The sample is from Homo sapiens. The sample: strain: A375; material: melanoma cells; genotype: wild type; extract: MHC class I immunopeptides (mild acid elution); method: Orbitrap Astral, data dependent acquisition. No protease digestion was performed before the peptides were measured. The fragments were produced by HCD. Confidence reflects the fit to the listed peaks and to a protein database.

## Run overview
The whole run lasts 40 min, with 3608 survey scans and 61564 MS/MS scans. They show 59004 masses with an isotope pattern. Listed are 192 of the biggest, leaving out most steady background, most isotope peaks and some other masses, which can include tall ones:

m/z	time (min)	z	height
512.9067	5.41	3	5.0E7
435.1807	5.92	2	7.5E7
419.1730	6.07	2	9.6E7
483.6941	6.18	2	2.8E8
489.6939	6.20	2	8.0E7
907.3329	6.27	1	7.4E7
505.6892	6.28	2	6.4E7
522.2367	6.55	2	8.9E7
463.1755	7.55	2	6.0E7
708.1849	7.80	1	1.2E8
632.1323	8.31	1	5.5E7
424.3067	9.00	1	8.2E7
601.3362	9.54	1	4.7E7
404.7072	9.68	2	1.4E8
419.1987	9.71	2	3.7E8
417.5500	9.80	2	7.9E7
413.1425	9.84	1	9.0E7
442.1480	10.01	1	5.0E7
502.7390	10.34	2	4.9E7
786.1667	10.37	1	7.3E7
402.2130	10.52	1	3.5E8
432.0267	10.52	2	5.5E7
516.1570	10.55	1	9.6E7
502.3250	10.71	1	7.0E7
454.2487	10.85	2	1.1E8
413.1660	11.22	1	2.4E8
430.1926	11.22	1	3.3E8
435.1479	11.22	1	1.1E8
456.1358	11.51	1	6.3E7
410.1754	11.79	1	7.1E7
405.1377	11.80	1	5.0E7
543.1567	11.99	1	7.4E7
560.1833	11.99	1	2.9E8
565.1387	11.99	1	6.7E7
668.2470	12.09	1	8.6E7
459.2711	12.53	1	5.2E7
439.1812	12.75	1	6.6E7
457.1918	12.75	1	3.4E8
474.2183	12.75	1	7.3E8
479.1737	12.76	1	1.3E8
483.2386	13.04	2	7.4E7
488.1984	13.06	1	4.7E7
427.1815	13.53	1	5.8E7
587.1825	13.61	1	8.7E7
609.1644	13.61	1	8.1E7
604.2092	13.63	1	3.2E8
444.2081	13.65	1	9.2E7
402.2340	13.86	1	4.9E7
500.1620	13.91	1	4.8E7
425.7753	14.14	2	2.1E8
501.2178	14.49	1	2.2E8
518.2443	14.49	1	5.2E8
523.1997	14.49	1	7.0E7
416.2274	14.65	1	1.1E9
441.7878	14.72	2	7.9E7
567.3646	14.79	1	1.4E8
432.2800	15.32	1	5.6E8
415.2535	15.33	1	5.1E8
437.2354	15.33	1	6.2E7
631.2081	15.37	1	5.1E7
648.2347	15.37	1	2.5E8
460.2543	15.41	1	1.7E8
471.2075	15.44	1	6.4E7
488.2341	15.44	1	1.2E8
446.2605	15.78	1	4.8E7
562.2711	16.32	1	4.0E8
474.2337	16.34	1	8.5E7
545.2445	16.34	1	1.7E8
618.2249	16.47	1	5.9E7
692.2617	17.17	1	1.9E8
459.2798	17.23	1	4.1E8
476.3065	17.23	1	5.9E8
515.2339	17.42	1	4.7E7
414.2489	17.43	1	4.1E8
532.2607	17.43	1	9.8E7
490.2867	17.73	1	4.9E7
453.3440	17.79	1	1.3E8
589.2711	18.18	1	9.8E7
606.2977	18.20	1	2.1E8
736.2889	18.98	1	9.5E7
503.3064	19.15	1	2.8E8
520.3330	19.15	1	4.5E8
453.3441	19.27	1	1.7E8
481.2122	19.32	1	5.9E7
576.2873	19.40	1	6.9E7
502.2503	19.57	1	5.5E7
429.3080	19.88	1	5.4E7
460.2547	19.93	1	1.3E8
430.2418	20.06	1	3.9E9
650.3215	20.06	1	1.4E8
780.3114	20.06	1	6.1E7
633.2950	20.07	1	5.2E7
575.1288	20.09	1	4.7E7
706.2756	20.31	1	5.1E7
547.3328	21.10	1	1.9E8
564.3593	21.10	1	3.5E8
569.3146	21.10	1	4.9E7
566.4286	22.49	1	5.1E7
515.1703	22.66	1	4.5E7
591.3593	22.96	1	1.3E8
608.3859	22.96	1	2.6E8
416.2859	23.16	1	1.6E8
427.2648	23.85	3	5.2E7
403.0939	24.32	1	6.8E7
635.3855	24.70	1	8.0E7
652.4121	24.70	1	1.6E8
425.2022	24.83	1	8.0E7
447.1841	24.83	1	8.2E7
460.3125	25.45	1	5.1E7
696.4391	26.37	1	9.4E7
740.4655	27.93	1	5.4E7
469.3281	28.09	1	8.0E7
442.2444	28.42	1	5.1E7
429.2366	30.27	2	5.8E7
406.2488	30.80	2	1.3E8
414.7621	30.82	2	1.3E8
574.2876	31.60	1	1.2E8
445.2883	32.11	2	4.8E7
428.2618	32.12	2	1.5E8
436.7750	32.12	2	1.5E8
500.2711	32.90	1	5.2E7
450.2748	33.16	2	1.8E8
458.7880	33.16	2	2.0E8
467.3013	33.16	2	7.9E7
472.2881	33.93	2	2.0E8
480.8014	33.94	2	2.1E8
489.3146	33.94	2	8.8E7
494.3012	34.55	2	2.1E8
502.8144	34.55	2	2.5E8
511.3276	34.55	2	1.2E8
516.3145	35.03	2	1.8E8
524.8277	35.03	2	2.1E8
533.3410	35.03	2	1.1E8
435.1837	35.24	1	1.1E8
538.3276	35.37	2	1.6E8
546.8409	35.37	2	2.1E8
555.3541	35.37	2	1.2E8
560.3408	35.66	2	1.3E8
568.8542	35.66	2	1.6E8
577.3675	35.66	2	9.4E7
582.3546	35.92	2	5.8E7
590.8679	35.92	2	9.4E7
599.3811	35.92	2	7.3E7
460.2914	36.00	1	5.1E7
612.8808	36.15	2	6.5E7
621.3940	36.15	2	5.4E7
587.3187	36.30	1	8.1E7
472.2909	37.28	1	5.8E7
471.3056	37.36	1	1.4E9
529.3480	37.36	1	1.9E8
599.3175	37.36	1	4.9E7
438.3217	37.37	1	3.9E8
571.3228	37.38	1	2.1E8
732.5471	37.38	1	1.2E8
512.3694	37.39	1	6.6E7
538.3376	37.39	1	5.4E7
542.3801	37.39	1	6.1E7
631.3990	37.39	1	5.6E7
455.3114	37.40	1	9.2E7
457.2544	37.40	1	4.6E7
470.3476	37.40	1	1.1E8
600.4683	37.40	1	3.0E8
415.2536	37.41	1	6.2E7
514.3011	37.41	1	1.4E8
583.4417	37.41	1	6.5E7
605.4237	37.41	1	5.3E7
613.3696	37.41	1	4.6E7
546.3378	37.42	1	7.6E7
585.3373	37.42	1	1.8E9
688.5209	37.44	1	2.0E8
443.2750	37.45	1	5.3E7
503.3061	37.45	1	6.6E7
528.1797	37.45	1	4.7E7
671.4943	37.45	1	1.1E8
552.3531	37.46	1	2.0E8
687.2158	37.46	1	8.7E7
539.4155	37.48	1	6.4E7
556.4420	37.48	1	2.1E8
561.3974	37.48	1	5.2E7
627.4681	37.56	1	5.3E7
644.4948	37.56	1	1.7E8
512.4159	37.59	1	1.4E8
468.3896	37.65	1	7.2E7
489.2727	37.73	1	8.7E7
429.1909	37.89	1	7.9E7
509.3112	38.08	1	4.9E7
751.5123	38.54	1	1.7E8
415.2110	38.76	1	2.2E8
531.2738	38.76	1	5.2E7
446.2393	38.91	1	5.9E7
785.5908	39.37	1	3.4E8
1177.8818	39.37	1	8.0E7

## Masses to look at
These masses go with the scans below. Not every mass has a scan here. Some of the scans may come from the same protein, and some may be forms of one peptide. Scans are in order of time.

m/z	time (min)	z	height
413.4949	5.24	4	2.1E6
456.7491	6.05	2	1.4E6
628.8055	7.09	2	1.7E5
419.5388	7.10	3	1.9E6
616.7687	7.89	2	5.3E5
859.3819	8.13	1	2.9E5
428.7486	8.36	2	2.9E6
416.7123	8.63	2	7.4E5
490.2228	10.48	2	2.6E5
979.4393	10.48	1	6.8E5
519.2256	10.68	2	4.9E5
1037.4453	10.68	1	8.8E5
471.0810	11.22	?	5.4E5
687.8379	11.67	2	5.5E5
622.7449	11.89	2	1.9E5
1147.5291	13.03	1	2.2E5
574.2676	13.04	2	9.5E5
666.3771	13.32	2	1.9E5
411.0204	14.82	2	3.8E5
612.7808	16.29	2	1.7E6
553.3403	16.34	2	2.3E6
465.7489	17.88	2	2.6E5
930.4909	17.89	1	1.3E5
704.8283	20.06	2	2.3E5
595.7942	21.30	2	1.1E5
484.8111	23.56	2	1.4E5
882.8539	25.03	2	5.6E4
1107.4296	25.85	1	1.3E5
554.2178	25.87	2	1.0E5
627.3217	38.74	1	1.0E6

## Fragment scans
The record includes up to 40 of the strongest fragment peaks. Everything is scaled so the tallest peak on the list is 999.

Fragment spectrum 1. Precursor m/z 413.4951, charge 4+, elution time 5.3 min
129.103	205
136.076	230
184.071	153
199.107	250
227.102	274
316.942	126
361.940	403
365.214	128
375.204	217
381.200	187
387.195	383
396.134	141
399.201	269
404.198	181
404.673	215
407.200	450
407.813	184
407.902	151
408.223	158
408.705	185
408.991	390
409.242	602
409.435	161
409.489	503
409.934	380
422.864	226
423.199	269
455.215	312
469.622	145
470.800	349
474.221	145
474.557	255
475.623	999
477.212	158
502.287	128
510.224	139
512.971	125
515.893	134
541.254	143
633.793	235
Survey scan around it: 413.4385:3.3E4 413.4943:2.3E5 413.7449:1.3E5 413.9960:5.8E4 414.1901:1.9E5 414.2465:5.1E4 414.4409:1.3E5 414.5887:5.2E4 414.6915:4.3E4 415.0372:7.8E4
Ion assignments:
- y9++, 470.800
- y14+++, 475.623
- b2+, 227.102
- b15+++, 502.287
- y1-H2O+, 129.103
- b4-H2O+, 407.200
- a2+, 199.107
- prec-H2O++++, 408.991
- prec-NH3++++, 409.242
- prec-NH3++++ 13C, 409.489
Best match: PEPTKSAPAPKKGSKK (0.60)
Source protein: Histone H2B type 1-D (H2BC5, P58876), if the peptide is right

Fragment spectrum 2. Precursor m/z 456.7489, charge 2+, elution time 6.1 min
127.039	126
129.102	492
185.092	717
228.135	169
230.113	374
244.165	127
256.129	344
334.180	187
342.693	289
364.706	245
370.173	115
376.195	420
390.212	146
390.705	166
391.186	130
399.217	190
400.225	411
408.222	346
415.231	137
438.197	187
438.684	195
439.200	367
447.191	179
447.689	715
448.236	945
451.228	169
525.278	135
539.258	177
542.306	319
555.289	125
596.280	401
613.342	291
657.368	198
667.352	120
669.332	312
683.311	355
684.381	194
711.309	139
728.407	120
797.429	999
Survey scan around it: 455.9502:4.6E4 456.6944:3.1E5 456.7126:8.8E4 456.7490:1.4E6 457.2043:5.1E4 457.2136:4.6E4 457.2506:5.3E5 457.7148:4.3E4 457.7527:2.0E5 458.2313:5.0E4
Ion assignments:
- y2+, 244.165
- y4+, 415.231
- y6+, 657.368
- y7+, 728.407
- y7++, 364.706
- y8++, 400.225
- b2+, 185.092
- b3+, 256.129
- b4+, 370.173
- b6+, 555.289
- b7+, 669.332
- b8+, 797.429
- b8++, 399.217
- b8-H2O++, 390.212
- b8-NH3++, 390.705
- a3+, 228.135
- prec-NH3++, 448.236
Best match: (ac)-AAANKGNKP (0.99)
Source protein: Adipose-secreted signaling protein (ADISSP, Q9GZN8)

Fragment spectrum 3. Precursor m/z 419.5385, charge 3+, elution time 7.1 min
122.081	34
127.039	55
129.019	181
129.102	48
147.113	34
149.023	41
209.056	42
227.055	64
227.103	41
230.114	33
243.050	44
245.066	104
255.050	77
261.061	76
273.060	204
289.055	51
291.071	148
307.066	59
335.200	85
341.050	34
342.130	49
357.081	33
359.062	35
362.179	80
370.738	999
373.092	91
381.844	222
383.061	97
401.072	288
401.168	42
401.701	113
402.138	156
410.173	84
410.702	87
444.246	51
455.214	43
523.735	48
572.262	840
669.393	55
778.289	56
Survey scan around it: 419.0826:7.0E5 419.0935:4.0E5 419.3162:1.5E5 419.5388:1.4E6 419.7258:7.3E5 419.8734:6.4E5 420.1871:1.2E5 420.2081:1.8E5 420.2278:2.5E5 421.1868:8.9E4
Ion assignments:
- y1+, 147.113
- y4+, 444.246
- y7++, 401.701
- y9++, 523.735
- y10++, 572.262
- y10+++, 381.844
- b4+, 455.214
- y1-H2O+, 129.102
- int PED, 342.130
Best match: IPEDDKDAPEK (0.99)
Source protein: Xaa-Pro aminopeptidase 3 (XPNPEP3, Q9NQH7)

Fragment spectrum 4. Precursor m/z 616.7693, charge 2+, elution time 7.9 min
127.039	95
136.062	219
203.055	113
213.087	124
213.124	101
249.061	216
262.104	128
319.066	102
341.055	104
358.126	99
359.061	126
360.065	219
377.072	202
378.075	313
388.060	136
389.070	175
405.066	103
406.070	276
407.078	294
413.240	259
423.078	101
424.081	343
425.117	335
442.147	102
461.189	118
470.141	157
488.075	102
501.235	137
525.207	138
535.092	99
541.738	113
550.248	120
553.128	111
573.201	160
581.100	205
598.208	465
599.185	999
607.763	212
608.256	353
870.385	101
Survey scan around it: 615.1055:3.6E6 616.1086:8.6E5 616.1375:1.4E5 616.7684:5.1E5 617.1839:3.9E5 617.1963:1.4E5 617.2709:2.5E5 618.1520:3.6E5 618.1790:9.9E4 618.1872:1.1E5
Ion assignments:
- y2+, 262.104
- b2+, 213.087
- b8+, 870.385
- b10++, 550.248
- b10-NH3++, 541.738
- prec-H2O++, 607.763
- prec-NH3++, 608.256
Best match: PDGDEKDITQD (0.90)
Source protein: Transmembrane anterior posterior transformation protein 1 homolog (TAPT1, Q6NXT6)

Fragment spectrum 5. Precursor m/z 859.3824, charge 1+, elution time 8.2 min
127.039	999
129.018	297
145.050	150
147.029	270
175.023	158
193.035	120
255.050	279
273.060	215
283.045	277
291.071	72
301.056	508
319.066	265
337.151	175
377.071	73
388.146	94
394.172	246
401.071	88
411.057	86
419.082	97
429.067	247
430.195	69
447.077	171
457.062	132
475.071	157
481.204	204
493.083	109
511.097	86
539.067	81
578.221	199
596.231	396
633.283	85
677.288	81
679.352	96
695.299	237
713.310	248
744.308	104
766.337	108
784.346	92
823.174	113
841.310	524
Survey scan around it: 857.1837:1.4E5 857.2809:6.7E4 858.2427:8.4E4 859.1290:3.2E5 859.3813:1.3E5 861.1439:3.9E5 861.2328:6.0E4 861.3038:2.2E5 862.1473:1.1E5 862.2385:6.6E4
Ion assignments:
- y8+, 633.283
- b8+, 713.310
- b9+, 784.346
- y5-H2O+, 430.195
- b5-H2O+, 394.172
- b6-H2O+, 481.204
- b7-H2O+, 596.231
- b8-H2O+, 695.299
- b9-H2O+, 766.337
Best match: EPGAGSDVAG (0.90)
Source protein: Medium-chain specific acyl-CoA dehydrogenase, mitochondrial (ACADM, P11310)

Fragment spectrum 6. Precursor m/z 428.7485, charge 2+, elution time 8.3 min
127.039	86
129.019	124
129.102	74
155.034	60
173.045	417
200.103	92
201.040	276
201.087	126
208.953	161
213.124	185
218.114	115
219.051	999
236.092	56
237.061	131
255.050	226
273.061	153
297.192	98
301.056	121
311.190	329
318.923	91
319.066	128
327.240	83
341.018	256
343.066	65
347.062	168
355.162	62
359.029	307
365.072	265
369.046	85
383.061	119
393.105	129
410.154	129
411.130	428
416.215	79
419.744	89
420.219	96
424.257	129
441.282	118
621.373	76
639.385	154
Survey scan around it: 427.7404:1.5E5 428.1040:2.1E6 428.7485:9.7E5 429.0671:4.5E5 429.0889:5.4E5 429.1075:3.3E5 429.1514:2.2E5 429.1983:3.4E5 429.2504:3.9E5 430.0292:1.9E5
Ion assignments:
- y2+, 218.114
- y4+, 416.215
- b3+, 327.240
- b4+, 441.282
- b6+, 639.385
- y2-H2O+, 200.103
- y2-NH3+, 201.087
- b4-NH3+, 424.257
- b6-H2O+, 621.373
- b6-H2O++, 311.190
- prec-H2O++, 419.744
Best match: KVVNPTQA (0.90)
Source protein: Alpha-1-antiproteinase (SERPINA1, P34955, Bos taurus), a common contaminant

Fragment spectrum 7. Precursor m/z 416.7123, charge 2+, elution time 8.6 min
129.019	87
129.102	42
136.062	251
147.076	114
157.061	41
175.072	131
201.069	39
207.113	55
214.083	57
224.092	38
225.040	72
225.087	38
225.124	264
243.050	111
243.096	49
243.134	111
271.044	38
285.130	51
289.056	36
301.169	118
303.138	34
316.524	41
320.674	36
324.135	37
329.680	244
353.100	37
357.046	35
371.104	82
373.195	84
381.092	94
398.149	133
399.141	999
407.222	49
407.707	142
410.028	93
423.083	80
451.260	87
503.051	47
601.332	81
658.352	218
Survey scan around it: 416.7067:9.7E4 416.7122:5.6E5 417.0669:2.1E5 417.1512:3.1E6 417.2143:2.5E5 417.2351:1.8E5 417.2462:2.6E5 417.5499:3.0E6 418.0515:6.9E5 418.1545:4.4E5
Ion assignments:
- y5+, 601.332
- y5++, 301.169
- y6+, 658.352
- y6++, 329.680
- y7++, 373.195
- b2+, 175.072
- y6-H2O++, 320.674
- b2-H2O+, 157.061
- b3-H2O+, 214.083
- a2+, 147.076
- prec-H2O++, 407.707
Best match: SSGPERSI (0.80) or SSGPDLTR (0.10)
Source protein: Protein SPT2 homolog (SPTY2D1, Q68D10), if the peptide is right

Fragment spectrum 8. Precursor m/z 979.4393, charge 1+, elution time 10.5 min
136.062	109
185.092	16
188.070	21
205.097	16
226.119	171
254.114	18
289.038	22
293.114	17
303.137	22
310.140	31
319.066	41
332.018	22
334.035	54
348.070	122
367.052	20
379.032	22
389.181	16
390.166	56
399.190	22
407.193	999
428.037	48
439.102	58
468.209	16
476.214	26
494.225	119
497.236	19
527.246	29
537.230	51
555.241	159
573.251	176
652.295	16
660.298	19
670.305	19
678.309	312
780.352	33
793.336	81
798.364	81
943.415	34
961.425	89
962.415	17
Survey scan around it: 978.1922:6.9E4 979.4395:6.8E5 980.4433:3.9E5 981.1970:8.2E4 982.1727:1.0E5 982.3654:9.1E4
Ion assignments:
- y2+, 310.140
- y3+, 407.193
- y4+, 494.225
- y6+, 678.309
- y7+, 793.336
- b4+, 399.190
- b6+, 573.251
- b7+, 670.305
- b8+, 798.364
- y3-H2O+, 389.181
- y4-H2O+, 476.214
- y6-H2O+, 660.298
- b5-H2O+, 468.209
- b6-H2O+, 555.241
- b7-H2O+, 652.295
- b8-H2O+, 780.352
- prec-H2O+, 961.425
- prec-NH3+, 962.415
- int PS, 185.092
- int PQ, 226.119
- int PSSPQ, 497.236
Best match: VSDPSSPQY (0.99)
Source protein: Tripeptidyl-peptidase 1 (TPP1, O14773)

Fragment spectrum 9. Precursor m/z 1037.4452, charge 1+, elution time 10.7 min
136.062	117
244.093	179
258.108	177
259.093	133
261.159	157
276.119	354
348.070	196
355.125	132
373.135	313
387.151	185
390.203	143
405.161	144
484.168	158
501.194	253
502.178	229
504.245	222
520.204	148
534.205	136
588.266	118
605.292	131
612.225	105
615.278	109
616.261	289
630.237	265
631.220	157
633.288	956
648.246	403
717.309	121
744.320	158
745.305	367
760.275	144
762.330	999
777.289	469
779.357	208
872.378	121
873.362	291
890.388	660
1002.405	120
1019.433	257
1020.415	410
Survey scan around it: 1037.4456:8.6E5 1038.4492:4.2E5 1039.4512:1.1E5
Ion assignments:
- y2+, 276.119
- y3+, 405.161
- y4+, 534.205
- y5+, 648.246
- y6+, 777.289
- b2+, 261.159
- b3+, 390.203
- b4+, 504.245
- b5+, 633.288
- b6+, 762.330
- b7+, 890.388
- y2-H2O+, 258.108
- y3-H2O+, 387.151
- y5-H2O+, 630.237
- y5-NH3+, 631.220
- b5-H2O+, 615.278
- b5-NH3+, 616.261
- b6-H2O+, 744.320
- b6-NH3+, 745.305
- b7-H2O+, 872.378
- b7-NH3+, 873.362
- a5+, 605.292
- prec-H2O+, 1019.433
- prec-NH3+, 1020.415
- int EN, 244.093
- int EE, 259.093
- int ENE-H2O, 355.125
- int ENE, 373.135
- int NEEQ, 501.194
- int ENEE, 502.178
Best match: FIENEEQE (0.95)
Source protein: Annexin A1 (ANXA1, P04083)

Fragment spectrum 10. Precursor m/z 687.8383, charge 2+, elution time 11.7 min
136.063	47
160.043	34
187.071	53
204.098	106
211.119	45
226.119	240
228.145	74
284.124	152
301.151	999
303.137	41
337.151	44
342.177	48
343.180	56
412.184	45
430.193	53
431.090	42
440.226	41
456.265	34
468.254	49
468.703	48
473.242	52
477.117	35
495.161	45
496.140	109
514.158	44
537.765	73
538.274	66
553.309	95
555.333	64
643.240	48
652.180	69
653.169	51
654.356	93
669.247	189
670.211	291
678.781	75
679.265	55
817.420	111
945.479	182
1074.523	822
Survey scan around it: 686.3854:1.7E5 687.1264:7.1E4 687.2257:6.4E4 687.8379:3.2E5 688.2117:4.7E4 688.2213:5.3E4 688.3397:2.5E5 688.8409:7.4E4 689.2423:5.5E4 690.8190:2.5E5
Ion assignments:
- y2+, 204.098
- y3+, 301.151
- y4+, 430.193
- b2+, 228.145
- b4+, 440.226
- b5+, 553.309
- b6+, 654.356
- b7+, 817.420
- b8+, 945.479
- b8++, 473.242
- b9+, 1074.523
- b9++, 537.765
- y2-NH3+, 187.071
- y3-NH3+, 284.124
- y4-H2O+, 412.184
- b2-NH3+, 211.119
- int PQ, 226.119
Best match: ARPDITYQEPQG (0.99)
Source protein: Coiled-coil-helix-coiled-coil-helix domain-containing protein 2 (CHCHD2, Q9Y6H1)

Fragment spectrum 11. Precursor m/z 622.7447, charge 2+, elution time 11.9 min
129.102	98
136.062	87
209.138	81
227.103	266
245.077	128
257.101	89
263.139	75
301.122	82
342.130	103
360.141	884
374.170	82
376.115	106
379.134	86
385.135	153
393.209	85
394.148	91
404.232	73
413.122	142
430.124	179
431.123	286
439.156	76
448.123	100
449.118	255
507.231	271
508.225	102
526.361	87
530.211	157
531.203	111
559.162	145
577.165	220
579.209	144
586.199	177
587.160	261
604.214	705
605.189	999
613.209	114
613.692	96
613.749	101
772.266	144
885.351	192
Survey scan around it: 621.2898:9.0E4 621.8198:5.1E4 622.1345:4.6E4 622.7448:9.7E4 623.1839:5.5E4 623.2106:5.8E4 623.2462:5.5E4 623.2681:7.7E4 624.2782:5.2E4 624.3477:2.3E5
Ion assignments:
- y3+, 360.141
- b4+, 385.135
- b7+, 772.266
- b8+, 885.351
- y2-H2O+, 245.077
- y3-H2O+, 342.130
- prec-H2O++, 613.749
Best match: PDGDEEELPED (0.90)
Source protein: Large ribosomal subunit protein uL3m (MRPL3, P09001)

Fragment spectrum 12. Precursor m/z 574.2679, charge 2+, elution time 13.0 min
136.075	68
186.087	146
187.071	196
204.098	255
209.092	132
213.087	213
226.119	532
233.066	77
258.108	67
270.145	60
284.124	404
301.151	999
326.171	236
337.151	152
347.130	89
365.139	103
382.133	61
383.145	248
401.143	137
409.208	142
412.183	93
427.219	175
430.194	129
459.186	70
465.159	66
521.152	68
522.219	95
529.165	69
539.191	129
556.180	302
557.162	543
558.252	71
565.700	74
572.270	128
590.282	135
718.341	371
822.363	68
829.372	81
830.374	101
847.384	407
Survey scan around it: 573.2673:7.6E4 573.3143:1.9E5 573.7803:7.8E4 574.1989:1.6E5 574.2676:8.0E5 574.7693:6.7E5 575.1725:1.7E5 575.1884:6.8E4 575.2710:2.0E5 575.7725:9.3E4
Relative to scan 10, the neutral mass is about 227.14 Da lighter. The peaks in common include scan 10's y2+, y3+ and y4+. Shifted by that mass: scan 10's b4+ to 213.087 (b2+ here), b5+ to 326.171 (b3+ here), b6+ to 427.219 (b4+ here), b7+ to 590.282 (b5+ here), b8+ to 718.341 (b6+ here).
Ion assignments:
- y2+, 204.098
- y3+, 301.151
- y4+, 430.194
- y5+, 558.252
- y7+, 822.363
- b2+, 213.087
- b3+, 326.171
- b4+, 427.219
- b5+, 590.282
- b6+, 718.341
- b7+, 847.384
- y2-H2O+, 186.087
- y2-NH3+, 187.071
- y3-NH3+, 284.124
- y4-H2O+, 412.183
- b4-H2O+, 409.208
- b5-H2O+, 572.270
- b7-H2O+, 829.372
- int PQ, 226.119
- int QE, 258.108
- int TYQE, 522.219
- imm. Y, 136.075
Best match: PDITYQEPQG (0.99)
Source protein: Coiled-coil-helix-coiled-coil-helix domain-containing protein 2 (CHCHD2, Q9Y6H1)

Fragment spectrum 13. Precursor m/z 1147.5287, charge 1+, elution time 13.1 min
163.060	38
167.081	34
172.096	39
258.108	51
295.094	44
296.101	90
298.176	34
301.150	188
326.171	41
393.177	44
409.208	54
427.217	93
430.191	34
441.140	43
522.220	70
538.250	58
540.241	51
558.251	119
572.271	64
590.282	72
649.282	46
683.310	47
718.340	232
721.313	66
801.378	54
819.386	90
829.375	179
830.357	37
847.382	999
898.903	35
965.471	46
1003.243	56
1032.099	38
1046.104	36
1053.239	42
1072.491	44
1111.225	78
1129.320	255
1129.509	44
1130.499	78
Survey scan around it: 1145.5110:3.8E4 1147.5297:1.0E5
Same neutral mass as scan 12, at another charge and at about the same time. The peaks in common include scan 12's b3+, b4+, b5+, b6+, b7+, y3+, y4+ and y5+.
Ion assignments:
- y3+, 301.150
- y4+, 430.191
- y5+, 558.251
- y6+, 721.313
- b3+, 326.171
- b4+, 427.217
- b5+, 590.282
- b6+, 718.340
- b7+, 847.382
- b9+, 1072.491
- y5-H2O+, 540.241
- b5-H2O+, 572.271
- b7-H2O+, 829.375
- b7-NH3+, 830.357
- a3+, 298.176
- a7+, 819.386
- prec-H2O+, 1129.509
- prec-NH3+, 1130.499
- int QE, 258.108
- int TYQ, 393.177
- int TYQE, 522.220
Best match: PDITYQEPQG (0.99)
Source protein: Coiled-coil-helix-coiled-coil-helix domain-containing protein 2 (CHCHD2, Q9Y6H1)

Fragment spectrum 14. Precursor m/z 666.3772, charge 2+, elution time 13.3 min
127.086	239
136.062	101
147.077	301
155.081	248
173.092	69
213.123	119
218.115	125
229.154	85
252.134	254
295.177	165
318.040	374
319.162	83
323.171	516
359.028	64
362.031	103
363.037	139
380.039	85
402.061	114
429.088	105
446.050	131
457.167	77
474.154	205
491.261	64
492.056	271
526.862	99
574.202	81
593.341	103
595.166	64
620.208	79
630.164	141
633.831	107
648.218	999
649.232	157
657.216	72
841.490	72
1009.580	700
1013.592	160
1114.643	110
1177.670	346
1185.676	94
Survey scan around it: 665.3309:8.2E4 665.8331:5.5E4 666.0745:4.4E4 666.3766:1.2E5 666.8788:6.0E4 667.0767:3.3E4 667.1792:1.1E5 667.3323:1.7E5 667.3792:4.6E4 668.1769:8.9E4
Ion assignments:
- y1+, 147.077
- y2+, 218.115
- y3+, 319.162
- y8+, 841.490
- y10+, 1009.580
- y12+, 1177.670
- b2+, 155.081
- b3+, 252.134
- b4+, 323.171
- b6+, 491.261
- b11+, 1013.592
- b12+, 1114.643
- b13+, 1185.676
- b13++, 593.341
- a2+, 127.086
- a4+, 295.177
- int TA, 173.092
Best match: GPPAPAPRVAVTAQ (0.99)
Source protein: Gamma-tubulin complex component 2 (TUBGCP2, Q9BSJ2)

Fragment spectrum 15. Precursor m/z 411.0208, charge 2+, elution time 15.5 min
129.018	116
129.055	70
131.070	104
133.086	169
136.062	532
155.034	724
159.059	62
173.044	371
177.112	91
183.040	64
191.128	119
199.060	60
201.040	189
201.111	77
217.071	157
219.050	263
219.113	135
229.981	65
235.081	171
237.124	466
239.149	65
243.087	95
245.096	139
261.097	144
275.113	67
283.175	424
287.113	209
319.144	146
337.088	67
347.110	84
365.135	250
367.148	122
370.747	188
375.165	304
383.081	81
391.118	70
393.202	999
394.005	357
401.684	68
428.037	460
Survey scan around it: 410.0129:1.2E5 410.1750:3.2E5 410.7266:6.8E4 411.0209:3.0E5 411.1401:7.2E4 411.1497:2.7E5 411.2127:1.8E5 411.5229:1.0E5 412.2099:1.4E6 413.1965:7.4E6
Ion assignments: no ion series assigned
Best match: no reliable match

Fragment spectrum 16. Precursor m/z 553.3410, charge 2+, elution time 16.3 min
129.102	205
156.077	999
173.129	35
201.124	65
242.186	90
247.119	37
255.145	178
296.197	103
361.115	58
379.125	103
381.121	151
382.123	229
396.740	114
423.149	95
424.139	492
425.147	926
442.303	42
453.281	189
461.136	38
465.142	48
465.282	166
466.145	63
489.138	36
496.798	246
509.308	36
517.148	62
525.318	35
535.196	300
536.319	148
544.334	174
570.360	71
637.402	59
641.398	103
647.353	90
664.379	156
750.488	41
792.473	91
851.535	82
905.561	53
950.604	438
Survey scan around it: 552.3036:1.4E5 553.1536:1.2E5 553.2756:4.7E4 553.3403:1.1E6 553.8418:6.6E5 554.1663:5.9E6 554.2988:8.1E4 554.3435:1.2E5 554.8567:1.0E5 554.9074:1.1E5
Ion assignments:
- y1+, 156.077
- y2+, 255.145
- y4+, 465.282
- y5+, 536.319
- y6+, 664.379
- y7+, 792.473
- y7++, 396.740
- y8+, 905.561
- y8++, 453.281
- y9++, 496.798
- b2+, 201.124
- b4+, 442.303
- b5+, 570.360
- b6+, 641.398
- b8+, 851.535
- b9+, 950.604
- y6-NH3+, 647.353
- b3-H2O+, 296.197
- a2+, 173.129
- prec-H2O++, 544.334
- int LK, 242.186
Best match: ISLKQAPLVH (0.99)
Source protein: Clathrin light chain A (CLTA, P09496)

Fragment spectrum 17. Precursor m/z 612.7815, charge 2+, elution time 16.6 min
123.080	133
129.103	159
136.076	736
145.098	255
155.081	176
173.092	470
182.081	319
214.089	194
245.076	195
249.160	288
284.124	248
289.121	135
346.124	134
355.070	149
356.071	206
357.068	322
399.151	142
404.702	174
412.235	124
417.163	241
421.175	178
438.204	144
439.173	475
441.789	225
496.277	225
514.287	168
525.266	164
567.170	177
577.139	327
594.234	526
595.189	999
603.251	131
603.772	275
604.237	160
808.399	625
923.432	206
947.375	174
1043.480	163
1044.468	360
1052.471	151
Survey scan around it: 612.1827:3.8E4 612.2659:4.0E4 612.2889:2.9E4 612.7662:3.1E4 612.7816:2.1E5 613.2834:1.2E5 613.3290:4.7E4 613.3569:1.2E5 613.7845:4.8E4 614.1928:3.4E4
Ion assignments:
- y1+, 182.081
- y4+, 525.266
- y6+, 808.399
- y6++, 404.702
- y7+, 923.432
- y8+, 1052.471
- b2+, 173.092
- b4+, 417.163
- b9+, 1043.480
- b2-H2O+, 155.081
- b3-H2O+, 284.124
- b4-H2O+, 399.151
- a2+, 145.098
- prec-H2O++, 603.772
- int ED, 245.076
- int TED, 346.124
- int PWK, 412.235
- imm. Y, 136.076
Best match: ATEDPWKTNY (0.99)
Source protein: S-formylglutathione hydrolase (ESD, P10768)

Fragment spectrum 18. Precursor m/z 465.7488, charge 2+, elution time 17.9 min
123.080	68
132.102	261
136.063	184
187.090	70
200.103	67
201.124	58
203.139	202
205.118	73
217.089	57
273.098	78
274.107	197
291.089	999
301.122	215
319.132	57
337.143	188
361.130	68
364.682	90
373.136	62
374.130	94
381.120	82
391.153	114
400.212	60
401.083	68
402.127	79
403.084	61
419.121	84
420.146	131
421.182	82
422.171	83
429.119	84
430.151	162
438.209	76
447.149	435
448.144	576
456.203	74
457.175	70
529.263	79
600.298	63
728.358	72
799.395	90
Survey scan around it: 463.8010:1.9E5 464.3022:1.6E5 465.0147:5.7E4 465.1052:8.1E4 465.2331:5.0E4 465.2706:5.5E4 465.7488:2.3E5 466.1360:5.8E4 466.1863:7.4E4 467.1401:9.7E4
Ion assignments:
- y1+, 132.102
- y2+, 203.139
- b2+, 201.124
- b5+, 529.263
- b6+, 600.298
- b7+, 728.358
- b8+, 799.395
Best match: SLAQEAQAL (0.85)

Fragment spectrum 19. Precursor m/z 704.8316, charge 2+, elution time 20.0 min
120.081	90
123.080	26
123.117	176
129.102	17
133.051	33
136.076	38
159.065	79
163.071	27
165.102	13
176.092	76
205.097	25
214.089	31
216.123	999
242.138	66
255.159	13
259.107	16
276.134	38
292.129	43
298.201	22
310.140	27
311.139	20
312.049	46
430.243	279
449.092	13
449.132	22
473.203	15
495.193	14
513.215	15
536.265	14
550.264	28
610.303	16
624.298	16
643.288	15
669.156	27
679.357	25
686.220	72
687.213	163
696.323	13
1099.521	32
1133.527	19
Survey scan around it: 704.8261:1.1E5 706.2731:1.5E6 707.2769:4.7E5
Ion assignments:
- y2+, 163.071
- y3+, 310.140
- y4+, 473.203
- y9+, 1133.527
- b2+, 276.134
- b5+, 679.357
- b8+, 1099.521
- b8++, 550.264
- y3-H2O+, 292.129
- b2-NH3+, 259.107
- prec-NH3++, 696.323
- imm. F, 120.081
- imm. Y, 136.076
Best match: FQKFQQEYFGS (0.99)
Source protein: Active regulator of SIRT1 (RPS19BP1, Q86WX3)

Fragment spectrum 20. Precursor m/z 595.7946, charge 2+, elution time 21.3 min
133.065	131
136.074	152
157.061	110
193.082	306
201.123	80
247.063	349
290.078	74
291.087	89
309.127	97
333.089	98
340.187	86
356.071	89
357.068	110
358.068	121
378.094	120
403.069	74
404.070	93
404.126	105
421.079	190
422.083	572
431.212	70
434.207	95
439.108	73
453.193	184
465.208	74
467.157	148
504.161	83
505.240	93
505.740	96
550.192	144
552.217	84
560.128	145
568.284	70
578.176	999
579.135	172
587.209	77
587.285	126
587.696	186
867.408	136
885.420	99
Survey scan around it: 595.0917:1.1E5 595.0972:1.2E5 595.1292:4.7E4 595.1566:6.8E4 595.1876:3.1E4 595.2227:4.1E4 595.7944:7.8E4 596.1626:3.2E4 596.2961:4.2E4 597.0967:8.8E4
Ion assignments:
- y2+, 193.082
- b3+, 340.187
- b8+, 885.420
- b8-H2O+, 867.408
- prec-NH3++, 587.285
Best match: PEILTDESLSS (0.90)
Source protein: ATP synthase F(0) complex subunit C2, mitochondrial (ATP5MC2, Q06055)

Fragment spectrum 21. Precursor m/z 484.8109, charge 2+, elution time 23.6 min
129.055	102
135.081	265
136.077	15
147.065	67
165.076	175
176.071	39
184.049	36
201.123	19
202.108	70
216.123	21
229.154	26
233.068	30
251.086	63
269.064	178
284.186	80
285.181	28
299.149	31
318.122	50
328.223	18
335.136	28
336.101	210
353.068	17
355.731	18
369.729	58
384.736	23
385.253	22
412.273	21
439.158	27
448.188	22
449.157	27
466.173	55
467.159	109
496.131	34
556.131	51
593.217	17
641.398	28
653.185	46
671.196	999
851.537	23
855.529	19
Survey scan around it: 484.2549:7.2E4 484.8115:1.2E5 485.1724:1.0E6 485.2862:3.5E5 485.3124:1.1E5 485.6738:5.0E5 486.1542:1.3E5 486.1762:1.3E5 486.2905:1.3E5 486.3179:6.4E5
Relative to scan 16, this peptide measures about 137.06 Da lighter. Recurring here: scan 16's b2+, b6+ and b8+. Moved by the same mass: that scan's y4+ to 328.223 (y3+ here).
Ion assignments:
- y3+, 328.223
- y8+, 855.529
- b2+, 201.123
- b6+, 641.398
- b7++, 369.729
- b8+, 851.537
Best match: ISLKQAPLV (0.90)
Source protein: Clathrin light chain A (CLTA, P09496)

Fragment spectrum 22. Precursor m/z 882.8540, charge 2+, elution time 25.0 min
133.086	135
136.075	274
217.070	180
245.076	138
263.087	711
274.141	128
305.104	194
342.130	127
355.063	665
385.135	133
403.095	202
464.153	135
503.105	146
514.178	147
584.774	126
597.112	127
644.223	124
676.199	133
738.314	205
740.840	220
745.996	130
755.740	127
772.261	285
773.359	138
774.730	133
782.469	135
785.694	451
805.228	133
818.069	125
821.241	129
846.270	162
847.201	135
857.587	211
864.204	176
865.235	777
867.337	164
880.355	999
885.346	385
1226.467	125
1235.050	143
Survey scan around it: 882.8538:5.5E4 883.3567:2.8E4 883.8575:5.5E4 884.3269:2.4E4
Relative to scan 11, this peptide measures about 520.22 Da heavier. The peaks in common include scan 11's b4+, b7+ and b8+. Moved by the same mass: that scan's y3+ to 880.355 (y7+ here).
Ion assignments:
- y2+, 263.087
- y7+, 880.355
- b4+, 385.135
- b5+, 514.178
- b7+, 772.261
- b8+, 885.346
- b11+, 1226.467
- y2-H2O+, 245.076
- b8-H2O+, 867.337
- int PED, 342.130
- imm. Y, 136.075
Best match: PDGDEEELPEDLYDE (0.90)
Source protein: Large ribosomal subunit protein uL3m (MRPL3, P09001)

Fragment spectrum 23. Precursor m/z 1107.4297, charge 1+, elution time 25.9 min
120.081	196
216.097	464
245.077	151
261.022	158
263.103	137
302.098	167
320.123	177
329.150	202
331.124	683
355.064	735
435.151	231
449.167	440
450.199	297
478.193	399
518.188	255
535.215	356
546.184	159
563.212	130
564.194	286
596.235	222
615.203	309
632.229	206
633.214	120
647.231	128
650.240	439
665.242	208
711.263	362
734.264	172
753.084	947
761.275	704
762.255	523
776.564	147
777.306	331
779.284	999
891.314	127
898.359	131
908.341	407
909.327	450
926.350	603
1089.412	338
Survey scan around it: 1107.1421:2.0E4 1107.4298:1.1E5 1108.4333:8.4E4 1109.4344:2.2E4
Ion assignments:
- y2+, 329.150
- y6+, 777.306
- b2+, 216.097
- b3+, 331.124
- b4+, 478.193
- b5+, 535.215
- b6+, 650.240
- b7+, 779.284
- b8+, 926.350
- b5-NH3+, 518.188
- b6-H2O+, 632.229
- b6-NH3+, 633.214
- b7-H2O+, 761.275
- b7-NH3+, 762.255
- b8-H2O+, 908.341
- b8-NH3+, 909.327
- a4+, 450.199
- a8+, 898.359
- prec-H2O+, 1089.412
- int DE, 245.077
- int DF, 263.103
- int GDE, 302.098
- int DFG, 320.123
- int DFGD, 435.151
- int FGDE, 449.167
- imm. F, 120.081
Best match: NTDFGDEFY (0.99)
Source protein: Nuclear factor erythroid 2-related factor 2 (NFE2L2, Q16236)

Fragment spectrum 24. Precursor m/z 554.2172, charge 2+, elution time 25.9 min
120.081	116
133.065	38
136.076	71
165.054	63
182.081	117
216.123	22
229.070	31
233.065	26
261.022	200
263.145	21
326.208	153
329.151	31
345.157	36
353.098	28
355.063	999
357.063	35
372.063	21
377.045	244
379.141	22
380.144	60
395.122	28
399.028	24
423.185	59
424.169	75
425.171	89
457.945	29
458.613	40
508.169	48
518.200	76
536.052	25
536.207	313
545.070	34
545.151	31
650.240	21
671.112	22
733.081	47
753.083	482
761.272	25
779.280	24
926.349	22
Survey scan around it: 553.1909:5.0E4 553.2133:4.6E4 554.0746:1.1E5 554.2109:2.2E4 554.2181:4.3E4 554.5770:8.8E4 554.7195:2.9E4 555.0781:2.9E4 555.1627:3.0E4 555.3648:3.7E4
Same neutral mass as scan 23, at another charge and at about the same time. The peaks in common include scan 23's b6+, b7+, b8+ and y2+.
Ion assignments:
- y1+, 182.081
- y2+, 329.151
- b6+, 650.240
- b7+, 779.280
- b8+, 926.349
- b7-H2O+, 761.272
- imm. F, 120.081
- imm. Y, 136.076
Best match: NTDFGDEFY (0.90)
Source protein: Nuclear factor erythroid 2-related factor 2 (NFE2L2, Q16236)

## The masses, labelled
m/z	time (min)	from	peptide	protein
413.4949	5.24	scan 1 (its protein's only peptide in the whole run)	PEPTKSAPAPKKGSKK (uncertain)	H2BC5, if the peptide is right (rests on one peptide)
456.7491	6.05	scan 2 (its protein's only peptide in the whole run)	(ac)-AAANKGNKP	ADISSP (rests on one peptide)
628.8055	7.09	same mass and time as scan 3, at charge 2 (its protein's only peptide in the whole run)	IPEDDKDAPEK	XPNPEP3 (rests on one peptide)
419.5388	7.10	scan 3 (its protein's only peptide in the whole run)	IPEDDKDAPEK	XPNPEP3 (rests on one peptide)
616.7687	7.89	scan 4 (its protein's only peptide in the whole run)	PDGDEKDITQD	TAPT1 (rests on one peptide)
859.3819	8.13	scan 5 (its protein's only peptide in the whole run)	EPGAGSDVAG	ACADM (rests on one peptide)
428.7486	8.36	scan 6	KVVNPTQA	SERPINA1 of Bos taurus, a contaminant
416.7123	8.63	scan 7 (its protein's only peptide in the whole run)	SSGPERSI (uncertain)	SPTY2D1, if the peptide is right (rests on one peptide)
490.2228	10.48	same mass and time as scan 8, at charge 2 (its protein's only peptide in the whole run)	VSDPSSPQY	TPP1 (rests on one peptide)
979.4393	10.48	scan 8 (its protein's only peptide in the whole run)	VSDPSSPQY	TPP1 (rests on one peptide)
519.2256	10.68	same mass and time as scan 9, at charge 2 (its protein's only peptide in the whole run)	FIENEEQE	ANXA1 (rests on one peptide)
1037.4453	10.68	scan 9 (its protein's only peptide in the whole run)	FIENEEQE	ANXA1 (rests on one peptide)
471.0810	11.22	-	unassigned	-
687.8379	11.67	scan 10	ARPDITYQEPQG	CHCHD2
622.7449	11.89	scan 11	PDGDEEELPED	MRPL3
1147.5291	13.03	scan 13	PDITYQEPQG	CHCHD2
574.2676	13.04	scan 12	PDITYQEPQG	CHCHD2
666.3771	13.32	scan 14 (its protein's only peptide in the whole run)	GPPAPAPRVAVTAQ	TUBGCP2 (rests on one peptide)
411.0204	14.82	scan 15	unassigned	-
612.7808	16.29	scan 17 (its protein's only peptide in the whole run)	ATEDPWKTNY	ESD (rests on one peptide)
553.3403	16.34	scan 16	ISLKQAPLVH	CLTA
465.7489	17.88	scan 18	SLAQEAQAL	-
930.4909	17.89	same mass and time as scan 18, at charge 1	SLAQEAQAL	-
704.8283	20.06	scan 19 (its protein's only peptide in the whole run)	FQKFQQEYFGS	RPS19BP1 (rests on one peptide)
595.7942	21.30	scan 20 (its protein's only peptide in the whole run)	PEILTDESLSS	ATP5MC2 (rests on one peptide)
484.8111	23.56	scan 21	ISLKQAPLV	CLTA
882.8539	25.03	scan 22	PDGDEEELPEDLYDE	MRPL3
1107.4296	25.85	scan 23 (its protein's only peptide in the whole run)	NTDFGDEFY	NFE2L2 (rests on one peptide)
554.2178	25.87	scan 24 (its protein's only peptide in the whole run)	NTDFGDEFY	NFE2L2 (rests on one peptide)
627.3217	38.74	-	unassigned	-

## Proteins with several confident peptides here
- Scans 10, 12 and 13: 2 peptides of Coiled-coil-helix-coiled-coil-helix domain-containing protein 2 (CHCHD2, Q9Y6H1). These scans cover residues 93-104 of its 151 residues.
- Scans 11 and 22: 2 peptides of Large ribosomal subunit protein uL3m (MRPL3, P09001). These scans cover residues 321-335 of its 348 residues.
- Scans 16 and 21: 2 peptides of Clathrin light chain A (CLTA, P09496). These scans cover residues 239-248 of its 248 residues.